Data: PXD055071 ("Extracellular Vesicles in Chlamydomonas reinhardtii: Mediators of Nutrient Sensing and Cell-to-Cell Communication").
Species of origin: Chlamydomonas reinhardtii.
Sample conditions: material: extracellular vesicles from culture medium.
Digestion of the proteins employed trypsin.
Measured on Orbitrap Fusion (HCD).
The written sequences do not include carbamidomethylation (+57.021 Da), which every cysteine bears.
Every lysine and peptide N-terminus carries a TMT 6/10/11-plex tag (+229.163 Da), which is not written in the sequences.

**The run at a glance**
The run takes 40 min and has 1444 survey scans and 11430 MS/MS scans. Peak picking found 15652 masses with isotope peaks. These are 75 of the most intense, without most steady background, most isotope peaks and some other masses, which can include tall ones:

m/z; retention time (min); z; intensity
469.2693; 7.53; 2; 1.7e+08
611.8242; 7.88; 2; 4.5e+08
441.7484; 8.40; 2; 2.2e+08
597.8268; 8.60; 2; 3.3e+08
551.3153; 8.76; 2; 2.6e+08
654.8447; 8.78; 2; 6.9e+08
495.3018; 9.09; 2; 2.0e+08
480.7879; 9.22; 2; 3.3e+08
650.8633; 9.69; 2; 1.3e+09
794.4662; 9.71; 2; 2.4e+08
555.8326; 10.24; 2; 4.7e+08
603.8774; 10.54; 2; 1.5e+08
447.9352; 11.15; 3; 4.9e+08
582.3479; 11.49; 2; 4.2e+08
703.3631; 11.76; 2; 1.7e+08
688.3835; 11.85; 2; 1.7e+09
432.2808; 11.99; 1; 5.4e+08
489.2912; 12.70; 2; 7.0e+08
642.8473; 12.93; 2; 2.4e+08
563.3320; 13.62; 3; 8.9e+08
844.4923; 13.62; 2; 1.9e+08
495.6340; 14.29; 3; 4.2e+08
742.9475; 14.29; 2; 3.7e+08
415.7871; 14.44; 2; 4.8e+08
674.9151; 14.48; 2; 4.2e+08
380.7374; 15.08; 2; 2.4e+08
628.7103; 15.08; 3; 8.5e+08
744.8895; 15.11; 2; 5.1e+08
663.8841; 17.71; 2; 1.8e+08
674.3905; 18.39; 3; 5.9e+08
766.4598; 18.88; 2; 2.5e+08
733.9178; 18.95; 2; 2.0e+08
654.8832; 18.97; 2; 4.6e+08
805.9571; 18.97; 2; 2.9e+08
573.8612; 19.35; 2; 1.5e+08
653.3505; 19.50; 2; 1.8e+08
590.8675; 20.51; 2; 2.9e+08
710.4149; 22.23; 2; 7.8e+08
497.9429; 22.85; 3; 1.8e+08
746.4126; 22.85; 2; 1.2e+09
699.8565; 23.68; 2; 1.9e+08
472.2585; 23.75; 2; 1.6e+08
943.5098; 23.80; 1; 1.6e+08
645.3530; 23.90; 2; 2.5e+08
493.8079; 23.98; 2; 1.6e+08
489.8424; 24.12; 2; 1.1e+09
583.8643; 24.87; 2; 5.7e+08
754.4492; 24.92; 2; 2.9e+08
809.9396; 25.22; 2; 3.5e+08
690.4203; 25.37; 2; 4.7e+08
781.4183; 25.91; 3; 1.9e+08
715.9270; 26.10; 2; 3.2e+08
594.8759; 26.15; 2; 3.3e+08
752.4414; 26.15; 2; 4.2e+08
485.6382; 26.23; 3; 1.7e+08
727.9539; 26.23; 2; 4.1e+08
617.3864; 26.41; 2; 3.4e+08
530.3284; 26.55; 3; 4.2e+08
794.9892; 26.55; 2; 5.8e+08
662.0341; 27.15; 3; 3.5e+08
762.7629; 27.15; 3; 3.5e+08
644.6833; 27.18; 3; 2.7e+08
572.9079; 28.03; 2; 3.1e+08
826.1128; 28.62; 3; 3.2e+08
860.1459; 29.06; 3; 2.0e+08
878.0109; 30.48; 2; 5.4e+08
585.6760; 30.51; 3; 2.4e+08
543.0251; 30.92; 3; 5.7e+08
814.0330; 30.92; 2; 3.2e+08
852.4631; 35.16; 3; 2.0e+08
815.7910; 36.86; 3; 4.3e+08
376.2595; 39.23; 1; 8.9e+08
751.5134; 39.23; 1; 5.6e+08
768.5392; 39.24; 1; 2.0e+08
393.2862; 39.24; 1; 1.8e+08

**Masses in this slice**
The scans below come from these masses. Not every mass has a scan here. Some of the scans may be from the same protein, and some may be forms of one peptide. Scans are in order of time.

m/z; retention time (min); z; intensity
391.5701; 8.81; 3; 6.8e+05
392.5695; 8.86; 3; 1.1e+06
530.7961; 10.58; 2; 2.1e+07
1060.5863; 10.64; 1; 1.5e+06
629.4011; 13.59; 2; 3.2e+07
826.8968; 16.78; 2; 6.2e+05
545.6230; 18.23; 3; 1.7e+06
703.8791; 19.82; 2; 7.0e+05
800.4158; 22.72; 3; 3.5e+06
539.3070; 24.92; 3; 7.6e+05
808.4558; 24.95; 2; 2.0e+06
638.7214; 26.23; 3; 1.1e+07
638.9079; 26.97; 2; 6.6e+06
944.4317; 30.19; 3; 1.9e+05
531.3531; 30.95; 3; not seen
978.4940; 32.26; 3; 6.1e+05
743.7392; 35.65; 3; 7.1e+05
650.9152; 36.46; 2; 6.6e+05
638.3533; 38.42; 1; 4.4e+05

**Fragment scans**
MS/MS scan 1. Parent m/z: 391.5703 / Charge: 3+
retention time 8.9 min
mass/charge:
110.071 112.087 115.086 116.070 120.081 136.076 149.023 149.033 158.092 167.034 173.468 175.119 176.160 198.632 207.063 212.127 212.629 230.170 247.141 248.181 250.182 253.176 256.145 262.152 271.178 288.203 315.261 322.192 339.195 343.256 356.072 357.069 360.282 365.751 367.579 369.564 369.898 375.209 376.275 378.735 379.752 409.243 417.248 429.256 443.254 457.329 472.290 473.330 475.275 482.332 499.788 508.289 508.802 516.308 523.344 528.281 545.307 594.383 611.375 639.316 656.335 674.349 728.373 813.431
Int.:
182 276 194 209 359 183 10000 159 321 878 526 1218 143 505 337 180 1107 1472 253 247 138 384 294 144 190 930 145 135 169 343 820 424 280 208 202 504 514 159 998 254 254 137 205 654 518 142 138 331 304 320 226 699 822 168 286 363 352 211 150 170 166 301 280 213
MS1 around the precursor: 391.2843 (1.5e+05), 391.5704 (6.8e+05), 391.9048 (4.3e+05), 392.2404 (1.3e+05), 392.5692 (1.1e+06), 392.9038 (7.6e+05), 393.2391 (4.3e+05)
Best candidate: LREQEIR [highly likely]
Protein: V-type proton ATPase subunit (CHLRE_03g176250v5, A8IDY0)
Fragment annotation:
175.12,y1
288.20,y2
417.25,y3
545.31,y4
674.35,y5
343.26,b1
250.18,b2++
378.74,b4++
443.25,b5++
158.09,y1-NH3
271.18,y2-NH3
528.28,y4-NH3
656.34,y5-H2O
813.43,y6-NH3
482.33,b2-NH3
611.38,b3-NH3
315.26,a1
112.09,imm. R-NH3
230.17,tag ion

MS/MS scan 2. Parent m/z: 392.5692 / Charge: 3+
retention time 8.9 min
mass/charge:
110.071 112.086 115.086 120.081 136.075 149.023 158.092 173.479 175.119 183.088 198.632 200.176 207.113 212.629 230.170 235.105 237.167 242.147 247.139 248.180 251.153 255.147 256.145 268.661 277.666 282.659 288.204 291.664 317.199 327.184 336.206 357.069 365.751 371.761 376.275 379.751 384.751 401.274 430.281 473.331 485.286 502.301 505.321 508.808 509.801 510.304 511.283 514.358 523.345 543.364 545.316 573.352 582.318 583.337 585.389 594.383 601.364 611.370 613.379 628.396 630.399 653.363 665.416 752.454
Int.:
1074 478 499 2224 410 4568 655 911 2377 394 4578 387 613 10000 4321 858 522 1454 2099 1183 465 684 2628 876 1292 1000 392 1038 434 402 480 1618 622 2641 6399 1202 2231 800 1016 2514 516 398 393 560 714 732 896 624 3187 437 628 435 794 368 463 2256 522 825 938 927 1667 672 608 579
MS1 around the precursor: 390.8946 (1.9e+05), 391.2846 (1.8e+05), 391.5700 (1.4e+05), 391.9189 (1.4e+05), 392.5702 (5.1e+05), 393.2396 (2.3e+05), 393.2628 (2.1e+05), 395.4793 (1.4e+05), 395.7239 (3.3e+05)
Best candidate: unassigned

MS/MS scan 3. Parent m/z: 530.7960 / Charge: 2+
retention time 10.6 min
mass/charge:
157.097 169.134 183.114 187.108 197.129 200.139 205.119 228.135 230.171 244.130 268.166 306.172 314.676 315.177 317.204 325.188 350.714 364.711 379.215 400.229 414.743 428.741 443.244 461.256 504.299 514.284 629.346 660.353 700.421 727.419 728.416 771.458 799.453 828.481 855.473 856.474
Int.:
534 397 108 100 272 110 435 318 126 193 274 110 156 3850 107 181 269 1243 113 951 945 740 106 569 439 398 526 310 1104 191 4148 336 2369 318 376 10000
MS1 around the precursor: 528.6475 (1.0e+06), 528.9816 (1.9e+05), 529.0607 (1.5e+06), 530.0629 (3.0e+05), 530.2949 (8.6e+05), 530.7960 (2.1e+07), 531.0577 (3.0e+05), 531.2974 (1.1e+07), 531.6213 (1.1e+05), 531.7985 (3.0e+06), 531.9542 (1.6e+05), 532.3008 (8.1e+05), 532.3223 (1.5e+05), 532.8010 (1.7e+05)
Best candidate: SGSAPVAGVS [almost certain]
Protein: Uncharacterized protein (CHLRE_07g321400v5, A0A2K3DJ22)
Fragment annotation:
205.12,y2
317.20,b1
461.26,b3
629.35,b5
728.42,b6
799.45,b7
856.47,b8
187.11,y2-H2O
244.13,y3-H2O
443.24,b3-H2O
514.28,b4-H2O
700.42,a6
771.46,a7
828.48,a8
157.10,GV internal
169.13,PV-CO internal
197.13,PV internal
228.14,VAG internal
268.17,APV internal
325.19,PVAG internal
230.17,tag ion

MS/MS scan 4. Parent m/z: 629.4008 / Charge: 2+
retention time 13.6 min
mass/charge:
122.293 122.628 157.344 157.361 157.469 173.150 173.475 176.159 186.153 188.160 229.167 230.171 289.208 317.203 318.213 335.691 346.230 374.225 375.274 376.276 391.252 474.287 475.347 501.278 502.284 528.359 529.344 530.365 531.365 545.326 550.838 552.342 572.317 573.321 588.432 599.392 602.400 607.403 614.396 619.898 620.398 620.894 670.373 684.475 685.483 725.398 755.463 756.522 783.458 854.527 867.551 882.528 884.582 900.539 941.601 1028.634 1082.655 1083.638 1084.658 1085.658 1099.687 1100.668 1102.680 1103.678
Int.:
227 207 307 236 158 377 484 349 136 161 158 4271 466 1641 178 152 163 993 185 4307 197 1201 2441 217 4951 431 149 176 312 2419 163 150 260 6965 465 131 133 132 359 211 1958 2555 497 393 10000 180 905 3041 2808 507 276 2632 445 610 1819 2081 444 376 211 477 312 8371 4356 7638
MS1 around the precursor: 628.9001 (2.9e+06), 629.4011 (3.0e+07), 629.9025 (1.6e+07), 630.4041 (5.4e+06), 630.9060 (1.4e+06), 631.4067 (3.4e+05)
Best candidate: SGQAPIVK [almost certain]
Protein: FAS1 domain-containing protein (CHLRE_17g745097v5, A0A2K3CS22)
Fragment annotation:
376.28,y1
475.35,y2
588.43,y3
685.48,y4
756.52,y5
884.58,y6
941.60,y7
317.20,b1
374.23,b2
502.28,b3
573.32,b4
670.37,b5
783.46,b6
882.53,b7
867.55,y6-NH3
289.21,a1
346.23,a2
474.29,a3
545.33,a4
755.46,a6
854.53,a7
620.40,parent-H2O++
620.89,parent-NH3++
230.17,tag ion

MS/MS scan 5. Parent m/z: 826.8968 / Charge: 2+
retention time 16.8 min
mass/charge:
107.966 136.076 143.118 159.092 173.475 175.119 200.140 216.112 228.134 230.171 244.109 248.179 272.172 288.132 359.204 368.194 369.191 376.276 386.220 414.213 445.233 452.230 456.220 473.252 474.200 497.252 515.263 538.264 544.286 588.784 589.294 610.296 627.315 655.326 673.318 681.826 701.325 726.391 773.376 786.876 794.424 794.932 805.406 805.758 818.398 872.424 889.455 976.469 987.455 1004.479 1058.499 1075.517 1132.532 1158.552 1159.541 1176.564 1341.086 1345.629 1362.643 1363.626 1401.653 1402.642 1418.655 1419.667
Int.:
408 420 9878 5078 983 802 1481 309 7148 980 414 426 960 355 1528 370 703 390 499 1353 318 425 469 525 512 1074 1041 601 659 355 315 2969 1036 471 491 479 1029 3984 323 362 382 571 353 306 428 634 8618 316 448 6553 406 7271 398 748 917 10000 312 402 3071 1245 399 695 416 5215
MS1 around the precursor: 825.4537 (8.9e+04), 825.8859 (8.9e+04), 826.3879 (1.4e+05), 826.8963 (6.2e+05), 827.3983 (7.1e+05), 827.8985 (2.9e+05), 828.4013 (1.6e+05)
Best candidate: unknown

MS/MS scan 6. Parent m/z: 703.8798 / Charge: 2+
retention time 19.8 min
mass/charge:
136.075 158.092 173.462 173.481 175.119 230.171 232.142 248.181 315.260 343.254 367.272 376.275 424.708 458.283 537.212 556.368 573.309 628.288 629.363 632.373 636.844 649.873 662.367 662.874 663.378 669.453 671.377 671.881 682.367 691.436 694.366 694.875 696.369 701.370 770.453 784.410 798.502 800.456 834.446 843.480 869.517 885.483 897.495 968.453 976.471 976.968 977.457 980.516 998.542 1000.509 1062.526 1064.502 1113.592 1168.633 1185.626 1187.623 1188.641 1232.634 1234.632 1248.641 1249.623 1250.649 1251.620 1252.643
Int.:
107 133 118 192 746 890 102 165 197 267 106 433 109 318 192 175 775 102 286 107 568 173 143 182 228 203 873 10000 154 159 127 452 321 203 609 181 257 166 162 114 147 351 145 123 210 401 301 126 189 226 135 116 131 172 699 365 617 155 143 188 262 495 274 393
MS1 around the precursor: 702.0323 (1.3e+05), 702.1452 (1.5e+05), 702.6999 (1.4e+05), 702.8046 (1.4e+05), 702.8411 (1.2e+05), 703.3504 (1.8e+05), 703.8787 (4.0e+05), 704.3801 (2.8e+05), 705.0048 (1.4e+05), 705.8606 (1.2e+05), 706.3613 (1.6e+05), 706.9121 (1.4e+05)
Best candidate: LDDQM[Oxidation]LTLGR [highly likely]
Protein: Aldehyde dehydrogenase domain-containing protein (CHLRE_12g501050v5, A0A2K3D385)
Fragment annotation:
175.12,y1
232.14,y2
834.45,y7
1064.50,y9
343.25,b1
458.28,b2
573.31,b3
701.37,b4
1062.53,b7
1232.63,b9
158.09,y1-NH3
770.45,y7-CH4SO
885.48,y8-CH4SO
1000.51,y9-CH4SO
784.41,b5-CH4SO
998.54,b7-CH4SO
315.26,a1
671.88,parent-CH4SO++
694.88,parent-H2O++
230.17,tag ion

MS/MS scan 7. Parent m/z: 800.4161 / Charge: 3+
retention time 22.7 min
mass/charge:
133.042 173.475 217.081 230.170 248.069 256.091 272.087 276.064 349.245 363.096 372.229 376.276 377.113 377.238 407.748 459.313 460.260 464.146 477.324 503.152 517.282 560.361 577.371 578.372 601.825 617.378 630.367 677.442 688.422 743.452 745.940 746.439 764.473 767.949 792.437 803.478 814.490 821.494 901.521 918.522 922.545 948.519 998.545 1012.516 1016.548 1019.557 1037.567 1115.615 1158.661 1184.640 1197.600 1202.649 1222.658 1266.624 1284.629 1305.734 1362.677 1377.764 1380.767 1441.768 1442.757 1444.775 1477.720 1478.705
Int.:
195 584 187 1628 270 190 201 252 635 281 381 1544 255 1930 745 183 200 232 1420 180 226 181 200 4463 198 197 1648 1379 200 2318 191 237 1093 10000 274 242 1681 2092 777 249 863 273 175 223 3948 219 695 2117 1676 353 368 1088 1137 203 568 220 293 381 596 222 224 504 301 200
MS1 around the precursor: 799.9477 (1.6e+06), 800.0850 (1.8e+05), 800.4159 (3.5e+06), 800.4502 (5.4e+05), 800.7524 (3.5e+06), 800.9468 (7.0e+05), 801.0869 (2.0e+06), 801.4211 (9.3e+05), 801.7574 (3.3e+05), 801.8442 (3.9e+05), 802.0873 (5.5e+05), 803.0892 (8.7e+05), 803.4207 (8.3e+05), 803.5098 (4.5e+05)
Best candidate: TEGLLASDVSCDTGSVTTK [almost certain]
Protein: Uncharacterized protein (CHLRE_07g321400v5, A0A2K3DJ22)
Fragment annotation:
376.28,y1
477.32,y2
578.37,y3
677.44,y4
764.47,y5
821.49,y6
922.55,y7
1037.57,y8
1197.60,y9
1284.63,y10
460.26,b2
517.28,b3
630.37,b4
743.45,b5
814.49,b6
901.52,b7
1016.55,b8
1115.62,b9
1202.65,b10
1362.68,b11
459.31,y2-H2O
560.36,y3-H2O
803.48,y6-H2O
1019.56,y8-H2O
1266.62,y10-H2O
998.55,b8-H2O
1184.64,b10-H2O
217.08,DT internal
248.07,SC internal
276.06,CD internal
363.10,SCD internal
377.11,CDT internal
464.15,SCDT internal
133.04,imm. C(cam)
230.17,tag ion

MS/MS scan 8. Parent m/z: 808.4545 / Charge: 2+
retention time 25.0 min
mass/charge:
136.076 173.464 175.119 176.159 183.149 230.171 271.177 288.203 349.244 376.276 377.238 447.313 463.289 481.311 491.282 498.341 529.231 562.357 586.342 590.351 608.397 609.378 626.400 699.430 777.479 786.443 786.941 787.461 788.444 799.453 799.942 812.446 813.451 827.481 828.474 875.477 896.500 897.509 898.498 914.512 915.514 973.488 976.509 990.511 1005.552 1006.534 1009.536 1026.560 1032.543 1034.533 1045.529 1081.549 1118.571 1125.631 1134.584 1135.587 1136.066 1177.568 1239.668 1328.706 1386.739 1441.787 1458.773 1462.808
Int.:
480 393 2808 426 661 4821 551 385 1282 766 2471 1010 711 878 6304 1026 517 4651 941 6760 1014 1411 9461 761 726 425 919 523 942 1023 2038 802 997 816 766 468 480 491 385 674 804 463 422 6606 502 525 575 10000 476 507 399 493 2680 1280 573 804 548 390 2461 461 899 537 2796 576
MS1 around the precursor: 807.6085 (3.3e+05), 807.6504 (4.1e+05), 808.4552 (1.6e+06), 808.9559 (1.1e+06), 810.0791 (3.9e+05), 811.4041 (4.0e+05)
Best candidate: FNVPTSDQPILR [almost certain]
Protein: Uncharacterized protein (CHLRE_07g321400v5, A0A2K3DJ22)
Fragment annotation:
175.12,y1
288.20,y2
498.34,y4
626.40,y5
1026.56,y9
1125.63,y10
1239.67,y11
377.24,b1
491.28,b2
590.35,b3
788.44,b5
875.48,b6
990.51,b7
1118.57,b8
1328.71,b10
1441.79,b11
271.18,y2-NH3
481.31,y4-NH3
609.38,y5-NH3
1009.54,y9-NH3
973.49,b7-NH3
349.24,a1
463.29,a2
562.36,a3
799.45,parent-H2O++
799.94,parent-NH3++
230.17,tag ion

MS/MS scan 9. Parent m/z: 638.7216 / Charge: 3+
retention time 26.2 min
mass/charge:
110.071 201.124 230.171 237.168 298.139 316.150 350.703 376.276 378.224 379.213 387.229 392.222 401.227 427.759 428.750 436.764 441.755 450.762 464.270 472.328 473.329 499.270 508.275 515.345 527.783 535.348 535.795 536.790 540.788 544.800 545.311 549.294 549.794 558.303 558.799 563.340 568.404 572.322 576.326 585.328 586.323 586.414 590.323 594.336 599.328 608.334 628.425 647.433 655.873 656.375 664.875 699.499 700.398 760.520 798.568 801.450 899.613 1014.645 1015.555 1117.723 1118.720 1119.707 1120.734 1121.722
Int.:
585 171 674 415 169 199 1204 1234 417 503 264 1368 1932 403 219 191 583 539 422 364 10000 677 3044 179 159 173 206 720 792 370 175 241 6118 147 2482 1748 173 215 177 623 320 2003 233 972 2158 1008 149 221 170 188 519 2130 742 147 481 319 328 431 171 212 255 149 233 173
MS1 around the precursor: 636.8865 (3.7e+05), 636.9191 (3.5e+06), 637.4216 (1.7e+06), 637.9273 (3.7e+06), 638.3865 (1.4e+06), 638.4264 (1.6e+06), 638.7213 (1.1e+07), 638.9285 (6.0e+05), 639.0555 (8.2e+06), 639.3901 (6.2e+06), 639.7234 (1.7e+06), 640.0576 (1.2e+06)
Best candidate: AYVHTVDTVLLPK [almost certain]
Protein: FAS1 domain-containing protein (CHLRE_17g745097v5, A0A2K3CS22)
Fragment annotation:
376.28,y1
473.33,y2
237.17,y2++
586.41,y3
699.50,y4
798.57,y5
899.61,y6
1014.65,y7
464.27,b2
563.34,b3
700.40,b4
350.70,b4++
801.45,b5
401.23,b5++
450.76,b6++
508.28,b7++
558.80,b8++
608.33,b9++
664.88,b10++
568.40,y3-H2O
392.22,b5-H2O++
441.76,b6-H2O++
499.27,b7-H2O++
549.79,b8-H2O++
599.33,b9-H2O++
655.87,b10-H2O++
535.35,a3
201.12,TV internal
298.14,TVD-H2O internal
316.15,TVD internal
110.07,imm. H
230.17,tag ion
656.38,b10-H2O++ 13C

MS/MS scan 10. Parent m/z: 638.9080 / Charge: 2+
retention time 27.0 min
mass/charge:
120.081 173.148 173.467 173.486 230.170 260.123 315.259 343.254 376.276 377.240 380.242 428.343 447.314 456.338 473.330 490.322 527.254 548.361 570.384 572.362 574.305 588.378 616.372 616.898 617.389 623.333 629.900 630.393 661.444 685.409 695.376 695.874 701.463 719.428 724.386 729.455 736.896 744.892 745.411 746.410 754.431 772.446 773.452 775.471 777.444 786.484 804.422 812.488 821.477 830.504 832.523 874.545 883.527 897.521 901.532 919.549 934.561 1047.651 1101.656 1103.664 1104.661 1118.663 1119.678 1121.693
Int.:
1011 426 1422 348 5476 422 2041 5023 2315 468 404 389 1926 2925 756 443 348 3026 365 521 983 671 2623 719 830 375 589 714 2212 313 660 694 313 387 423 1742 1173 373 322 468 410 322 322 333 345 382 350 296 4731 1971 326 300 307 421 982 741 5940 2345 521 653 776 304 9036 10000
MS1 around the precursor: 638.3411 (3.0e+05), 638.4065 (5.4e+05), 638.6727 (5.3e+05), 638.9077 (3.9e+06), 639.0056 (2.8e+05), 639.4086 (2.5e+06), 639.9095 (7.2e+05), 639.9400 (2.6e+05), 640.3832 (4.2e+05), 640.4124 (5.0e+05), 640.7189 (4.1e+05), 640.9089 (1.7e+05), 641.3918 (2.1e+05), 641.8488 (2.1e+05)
Best candidate: LLCLTAK [almost certain]
Protein: Serine/threonine-protein phosphatase (CHLRE_06g292550v5, Q9XGU3)
Fragment annotation:
376.28,y1
447.31,y2
548.36,y3
661.44,y4
821.48,y5
934.56,y6
343.25,b1
456.34,b2
616.37,b3
729.46,b4
830.50,b5
901.53,b6
812.49,b5-H2O
883.53,b6-H2O
315.26,a1
428.34,a2
588.38,a3
701.46,a4
629.90,parent-H2O++
630.39,parent-NH3++
230.17,tag ion

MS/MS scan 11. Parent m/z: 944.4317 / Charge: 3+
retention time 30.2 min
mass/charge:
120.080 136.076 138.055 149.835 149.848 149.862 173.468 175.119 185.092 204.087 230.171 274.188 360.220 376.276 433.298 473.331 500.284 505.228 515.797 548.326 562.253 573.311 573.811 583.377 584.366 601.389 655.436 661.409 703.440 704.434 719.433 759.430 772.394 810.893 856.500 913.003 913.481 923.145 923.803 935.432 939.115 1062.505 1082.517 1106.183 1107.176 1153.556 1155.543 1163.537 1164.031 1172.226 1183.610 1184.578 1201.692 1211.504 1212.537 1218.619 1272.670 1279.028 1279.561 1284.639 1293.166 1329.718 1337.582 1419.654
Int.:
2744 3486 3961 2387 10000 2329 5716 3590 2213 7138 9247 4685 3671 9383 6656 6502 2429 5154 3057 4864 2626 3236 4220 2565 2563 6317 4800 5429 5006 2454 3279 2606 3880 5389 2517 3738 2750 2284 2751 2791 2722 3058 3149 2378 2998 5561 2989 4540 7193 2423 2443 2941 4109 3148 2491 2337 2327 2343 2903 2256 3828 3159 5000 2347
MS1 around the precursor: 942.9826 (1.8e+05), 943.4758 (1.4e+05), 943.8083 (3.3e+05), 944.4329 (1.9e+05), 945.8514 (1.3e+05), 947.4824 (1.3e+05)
Best candidate: CDGPLCYDMSAADDFLNRPEVR picked at isotope +1 [highly likely]
Protein: Carboxypeptidase (CHLRE_06g279400v5, A8J1Y2)
Fragment annotation:
175.12,y1
274.19,y2
500.28,y4
515.80,y8++
573.31,y9++
810.89,y14++
1163.54,y20++
505.23,b2
562.25,b3
772.39,b5
1212.54,y21-NH3++
120.08,imm. F
136.08,imm. Y
230.17,tag ion
573.81,y9++ 13C
1164.03,y20++ 13C

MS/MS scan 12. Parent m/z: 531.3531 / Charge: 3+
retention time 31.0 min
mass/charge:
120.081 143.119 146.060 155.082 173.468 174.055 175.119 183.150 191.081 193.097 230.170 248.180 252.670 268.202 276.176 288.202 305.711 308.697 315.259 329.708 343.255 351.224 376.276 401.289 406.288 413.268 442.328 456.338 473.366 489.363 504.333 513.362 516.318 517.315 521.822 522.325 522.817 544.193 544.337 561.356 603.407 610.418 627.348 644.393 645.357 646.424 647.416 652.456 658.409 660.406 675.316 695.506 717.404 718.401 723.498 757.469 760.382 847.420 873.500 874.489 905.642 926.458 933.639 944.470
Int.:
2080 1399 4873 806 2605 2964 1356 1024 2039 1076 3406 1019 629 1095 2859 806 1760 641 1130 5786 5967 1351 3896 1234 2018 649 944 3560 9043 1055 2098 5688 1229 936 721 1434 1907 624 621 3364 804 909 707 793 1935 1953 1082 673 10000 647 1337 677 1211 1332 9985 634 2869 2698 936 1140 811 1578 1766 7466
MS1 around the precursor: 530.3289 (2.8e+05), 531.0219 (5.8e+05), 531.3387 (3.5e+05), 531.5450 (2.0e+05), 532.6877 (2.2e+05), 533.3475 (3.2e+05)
Best candidate: IVAPLPLPGQK picked at isotope +1 [almost certain]
Protein: DNA-directed RNA polymerase subunit beta (CHLRE_12g542800v5, A0A2K3D6S1)
Fragment annotation:
376.28,y1
504.33,y2
252.67,y2++
561.36,y3
658.41,y4
329.71,y4++
343.26,b1
442.33,b2
513.36,b3
610.42,b4
723.50,b5
933.64,b7
544.34,y3-NH3
315.26,a1
695.51,a5
905.64,a7
230.17,tag ion

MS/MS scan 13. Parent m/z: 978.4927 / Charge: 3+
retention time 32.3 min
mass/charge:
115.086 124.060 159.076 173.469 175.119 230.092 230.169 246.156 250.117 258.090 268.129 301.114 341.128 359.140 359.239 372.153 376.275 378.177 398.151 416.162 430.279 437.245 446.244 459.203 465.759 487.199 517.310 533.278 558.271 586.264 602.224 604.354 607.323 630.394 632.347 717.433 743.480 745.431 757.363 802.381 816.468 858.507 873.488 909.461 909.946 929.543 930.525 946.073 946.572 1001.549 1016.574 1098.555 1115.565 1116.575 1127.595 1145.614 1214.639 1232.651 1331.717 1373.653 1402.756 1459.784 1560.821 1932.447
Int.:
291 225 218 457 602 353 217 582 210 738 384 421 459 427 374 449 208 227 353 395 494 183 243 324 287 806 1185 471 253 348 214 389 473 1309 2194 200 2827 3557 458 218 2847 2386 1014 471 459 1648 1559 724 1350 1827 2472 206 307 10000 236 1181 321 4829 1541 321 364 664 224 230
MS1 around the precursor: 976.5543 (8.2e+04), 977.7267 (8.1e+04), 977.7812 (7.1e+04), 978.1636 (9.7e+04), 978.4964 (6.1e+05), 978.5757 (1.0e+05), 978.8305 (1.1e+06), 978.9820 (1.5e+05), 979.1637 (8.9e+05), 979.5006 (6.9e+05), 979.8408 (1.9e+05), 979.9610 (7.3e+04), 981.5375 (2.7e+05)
Best candidate: SESVIAGGADPCTGAVSESAN[Deamidated]LLSALAR [almost certain]
Protein: Uncharacterized protein (CHLRE_07g321400v5, A0A2K3DJ22)
Fragment annotation:
175.12,y1
246.16,y2
359.24,y3
430.28,y4
517.31,y5
630.39,y6
743.48,y7
858.51,y8
929.54,y9
1016.57,y10
1145.61,y11
1232.65,y12
1331.72,y13
1402.76,y14
1459.78,y15
1560.82,y16
909.46,y18++
446.24,b2
533.28,b3
632.35,b4
745.43,b5
816.47,b6
873.49,b7
1001.55,b9
1116.58,b10
1373.65,b12
1214.64,y12-H2O
1098.56,b10-H2O
604.35,a4
717.43,a5
159.08,TG internal
258.09,PC internal
301.11,GGAD internal
341.13,PCT-H2O internal
359.14,PCT internal
416.16,PCTG internal
487.20,PCTGA internal
586.26,PCTGAV internal
230.17,tag ion

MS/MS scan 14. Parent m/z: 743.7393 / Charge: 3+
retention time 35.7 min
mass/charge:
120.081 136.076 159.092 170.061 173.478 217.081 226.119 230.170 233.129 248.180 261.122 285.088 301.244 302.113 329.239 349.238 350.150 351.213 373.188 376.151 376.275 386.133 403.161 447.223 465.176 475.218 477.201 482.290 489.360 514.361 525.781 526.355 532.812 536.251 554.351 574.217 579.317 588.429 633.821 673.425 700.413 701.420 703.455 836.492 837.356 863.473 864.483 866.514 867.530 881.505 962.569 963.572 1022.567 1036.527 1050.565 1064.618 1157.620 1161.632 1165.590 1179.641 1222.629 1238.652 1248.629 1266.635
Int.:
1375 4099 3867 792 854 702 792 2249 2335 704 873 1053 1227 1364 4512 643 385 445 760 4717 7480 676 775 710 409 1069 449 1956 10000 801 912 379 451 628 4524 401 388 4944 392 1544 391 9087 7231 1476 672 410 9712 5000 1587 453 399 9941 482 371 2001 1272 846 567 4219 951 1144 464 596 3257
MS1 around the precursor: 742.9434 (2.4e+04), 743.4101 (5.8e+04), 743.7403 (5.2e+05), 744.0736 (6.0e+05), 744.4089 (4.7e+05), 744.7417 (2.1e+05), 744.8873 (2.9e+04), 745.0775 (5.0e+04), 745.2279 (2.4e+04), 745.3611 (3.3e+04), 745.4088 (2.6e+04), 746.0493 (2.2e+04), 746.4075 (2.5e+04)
Best candidate: VPQFYWDTPYDVLK [almost certain]
Protein: FAS1 domain-containing protein (CHLRE_17g745097v5, A0A2K3CS22)
Fragment annotation:
376.28,y1
489.36,y2
588.43,y3
703.46,y4
866.51,y5
963.57,y6
482.29,y6++
1064.62,y7
532.81,y7++
1179.64,y8
329.24,b1
554.35,b3
701.42,b4
864.48,b5
1050.57,b6
1165.59,b7
1266.64,b8
1161.63,y8-H2O
1248.63,b8-H2O
301.24,a1
526.36,a3
673.43,a4
836.49,a5
1022.57,a6
217.08,DT internal
226.12,PQ internal
233.13,PY-CO internal
261.12,PY internal
302.11,WD internal
350.15,YW internal
373.19,PQF internal
376.15,PYD internal
403.16,WDT internal
465.18,YWD internal
475.22,PYDV internal
477.20,DTPY internal
536.25,PQFY internal
837.36,PQFYWD internal
120.08,imm. F
136.08,imm. Y
159.09,imm. W
230.17,tag ion

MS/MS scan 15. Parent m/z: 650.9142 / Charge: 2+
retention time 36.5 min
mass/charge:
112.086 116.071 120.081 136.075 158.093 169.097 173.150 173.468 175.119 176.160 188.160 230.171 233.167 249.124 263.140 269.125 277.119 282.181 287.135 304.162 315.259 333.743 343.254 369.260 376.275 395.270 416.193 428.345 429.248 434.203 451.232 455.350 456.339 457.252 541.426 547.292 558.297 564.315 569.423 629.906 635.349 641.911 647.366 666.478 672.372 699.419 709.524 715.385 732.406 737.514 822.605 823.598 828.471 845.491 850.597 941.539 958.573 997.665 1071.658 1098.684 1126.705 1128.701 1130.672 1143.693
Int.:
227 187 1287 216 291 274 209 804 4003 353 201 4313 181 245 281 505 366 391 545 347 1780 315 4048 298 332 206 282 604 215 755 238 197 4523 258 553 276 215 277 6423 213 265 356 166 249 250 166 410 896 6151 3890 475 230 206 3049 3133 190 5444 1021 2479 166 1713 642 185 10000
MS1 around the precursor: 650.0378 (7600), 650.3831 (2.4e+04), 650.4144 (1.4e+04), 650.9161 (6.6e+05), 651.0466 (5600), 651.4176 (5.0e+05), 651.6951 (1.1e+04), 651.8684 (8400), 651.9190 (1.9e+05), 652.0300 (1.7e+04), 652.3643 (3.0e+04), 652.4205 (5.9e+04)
Best candidate: LLLPALFER [almost certain]
Protein: BP28 C-terminal domain-containing protein (CHLRE_12g548000v5, A0A2K3D6D3)
Fragment annotation:
175.12,y1
304.16,y2
451.23,y3
564.32,y4
635.35,y5
732.41,y6
845.49,y7
958.57,y8
343.25,b1
456.34,b2
569.42,b3
666.48,b4
737.51,b5
850.60,b6
997.67,b7
1126.71,b8
158.09,y1-NH3
287.14,y2-NH3
434.20,y3-NH3
547.29,y4-NH3
715.39,y6-NH3
941.54,y8-NH3
315.26,a1
428.35,a2
541.43,a3
822.61,a6
641.91,parent-H2O++
169.10,PA internal
249.12,FE-CO internal
277.12,FE internal
282.18,LPA internal
429.25,PALF internal
558.30,PALFE internal
112.09,imm. R-NH3
120.08,imm. F
230.17,tag ion

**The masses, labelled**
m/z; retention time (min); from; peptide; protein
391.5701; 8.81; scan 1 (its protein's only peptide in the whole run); LREQEIR; V-type proton ATPase subunit (A8IDY0) (rests on one peptide)
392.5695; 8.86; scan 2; unknown; -
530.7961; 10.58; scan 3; SGSAPVAGVS; Uncharacterized protein (A0A2K3DJ22)
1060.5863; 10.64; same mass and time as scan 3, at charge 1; SGSAPVAGVS; Uncharacterized protein (A0A2K3DJ22)
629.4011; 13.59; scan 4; SGQAPIVK; FAS1 domain-containing protein (A0A2K3CS22)
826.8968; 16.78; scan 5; unknown; -
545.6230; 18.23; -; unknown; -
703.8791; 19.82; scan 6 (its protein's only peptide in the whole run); LDDQM[Oxidation]LTLGR; Aldehyde dehydrogenase domain-containing protein (A0A2K3D385) (rests on one peptide)
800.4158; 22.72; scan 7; TEGLLASDVSCDTGSVTTK; Uncharacterized protein (A0A2K3DJ22)
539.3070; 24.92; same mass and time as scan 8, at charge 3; FNVPTSDQPILR; Uncharacterized protein (A0A2K3DJ22)
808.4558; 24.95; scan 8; FNVPTSDQPILR; Uncharacterized protein (A0A2K3DJ22)
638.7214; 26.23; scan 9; AYVHTVDTVLLPK; FAS1 domain-containing protein (A0A2K3CS22)
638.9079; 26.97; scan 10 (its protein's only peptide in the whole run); LLCLTAK; Serine/threonine-protein phosphatase (Q9XGU3) (rests on one peptide)
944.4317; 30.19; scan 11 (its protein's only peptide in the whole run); CDGPLCYDMSAADDFLNRPEVR picked at isotope +1; Carboxypeptidase (A8J1Y2) (rests on one peptide)
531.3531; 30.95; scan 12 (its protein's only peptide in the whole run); IVAPLPLPGQK picked at isotope +1; DNA-directed RNA polymerase subunit beta (A0A2K3D6S1) (rests on one peptide)
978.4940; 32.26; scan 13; SESVIAGGADPCTGAVSESAN[Deamidated]LLSALAR; Uncharacterized protein (A0A2K3DJ22)
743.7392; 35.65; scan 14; VPQFYWDTPYDVLK; FAS1 domain-containing protein (A0A2K3CS22)
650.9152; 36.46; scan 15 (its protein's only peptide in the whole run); LLLPALFER; BP28 C-terminal domain-containing protein (A0A2K3D6D3) (rests on one peptide)
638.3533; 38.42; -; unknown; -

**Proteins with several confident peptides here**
- Scans 3, 7, 8 and 13: 4 peptides of Uncharacterized protein (CHLRE_07g321400v5, A0A2K3DJ22). These scans cover residues 1660-1671, 1718-1736, 1746-1773 and 1903-1912 of its 1914 residues.
- Scans 4, 9 and 14: 3 peptides of FAS1 domain-containing protein (CHLRE_17g745097v5, A0A2K3CS22). These scans cover residues 244-257, 353-360 and 856-868 of its 904 residues.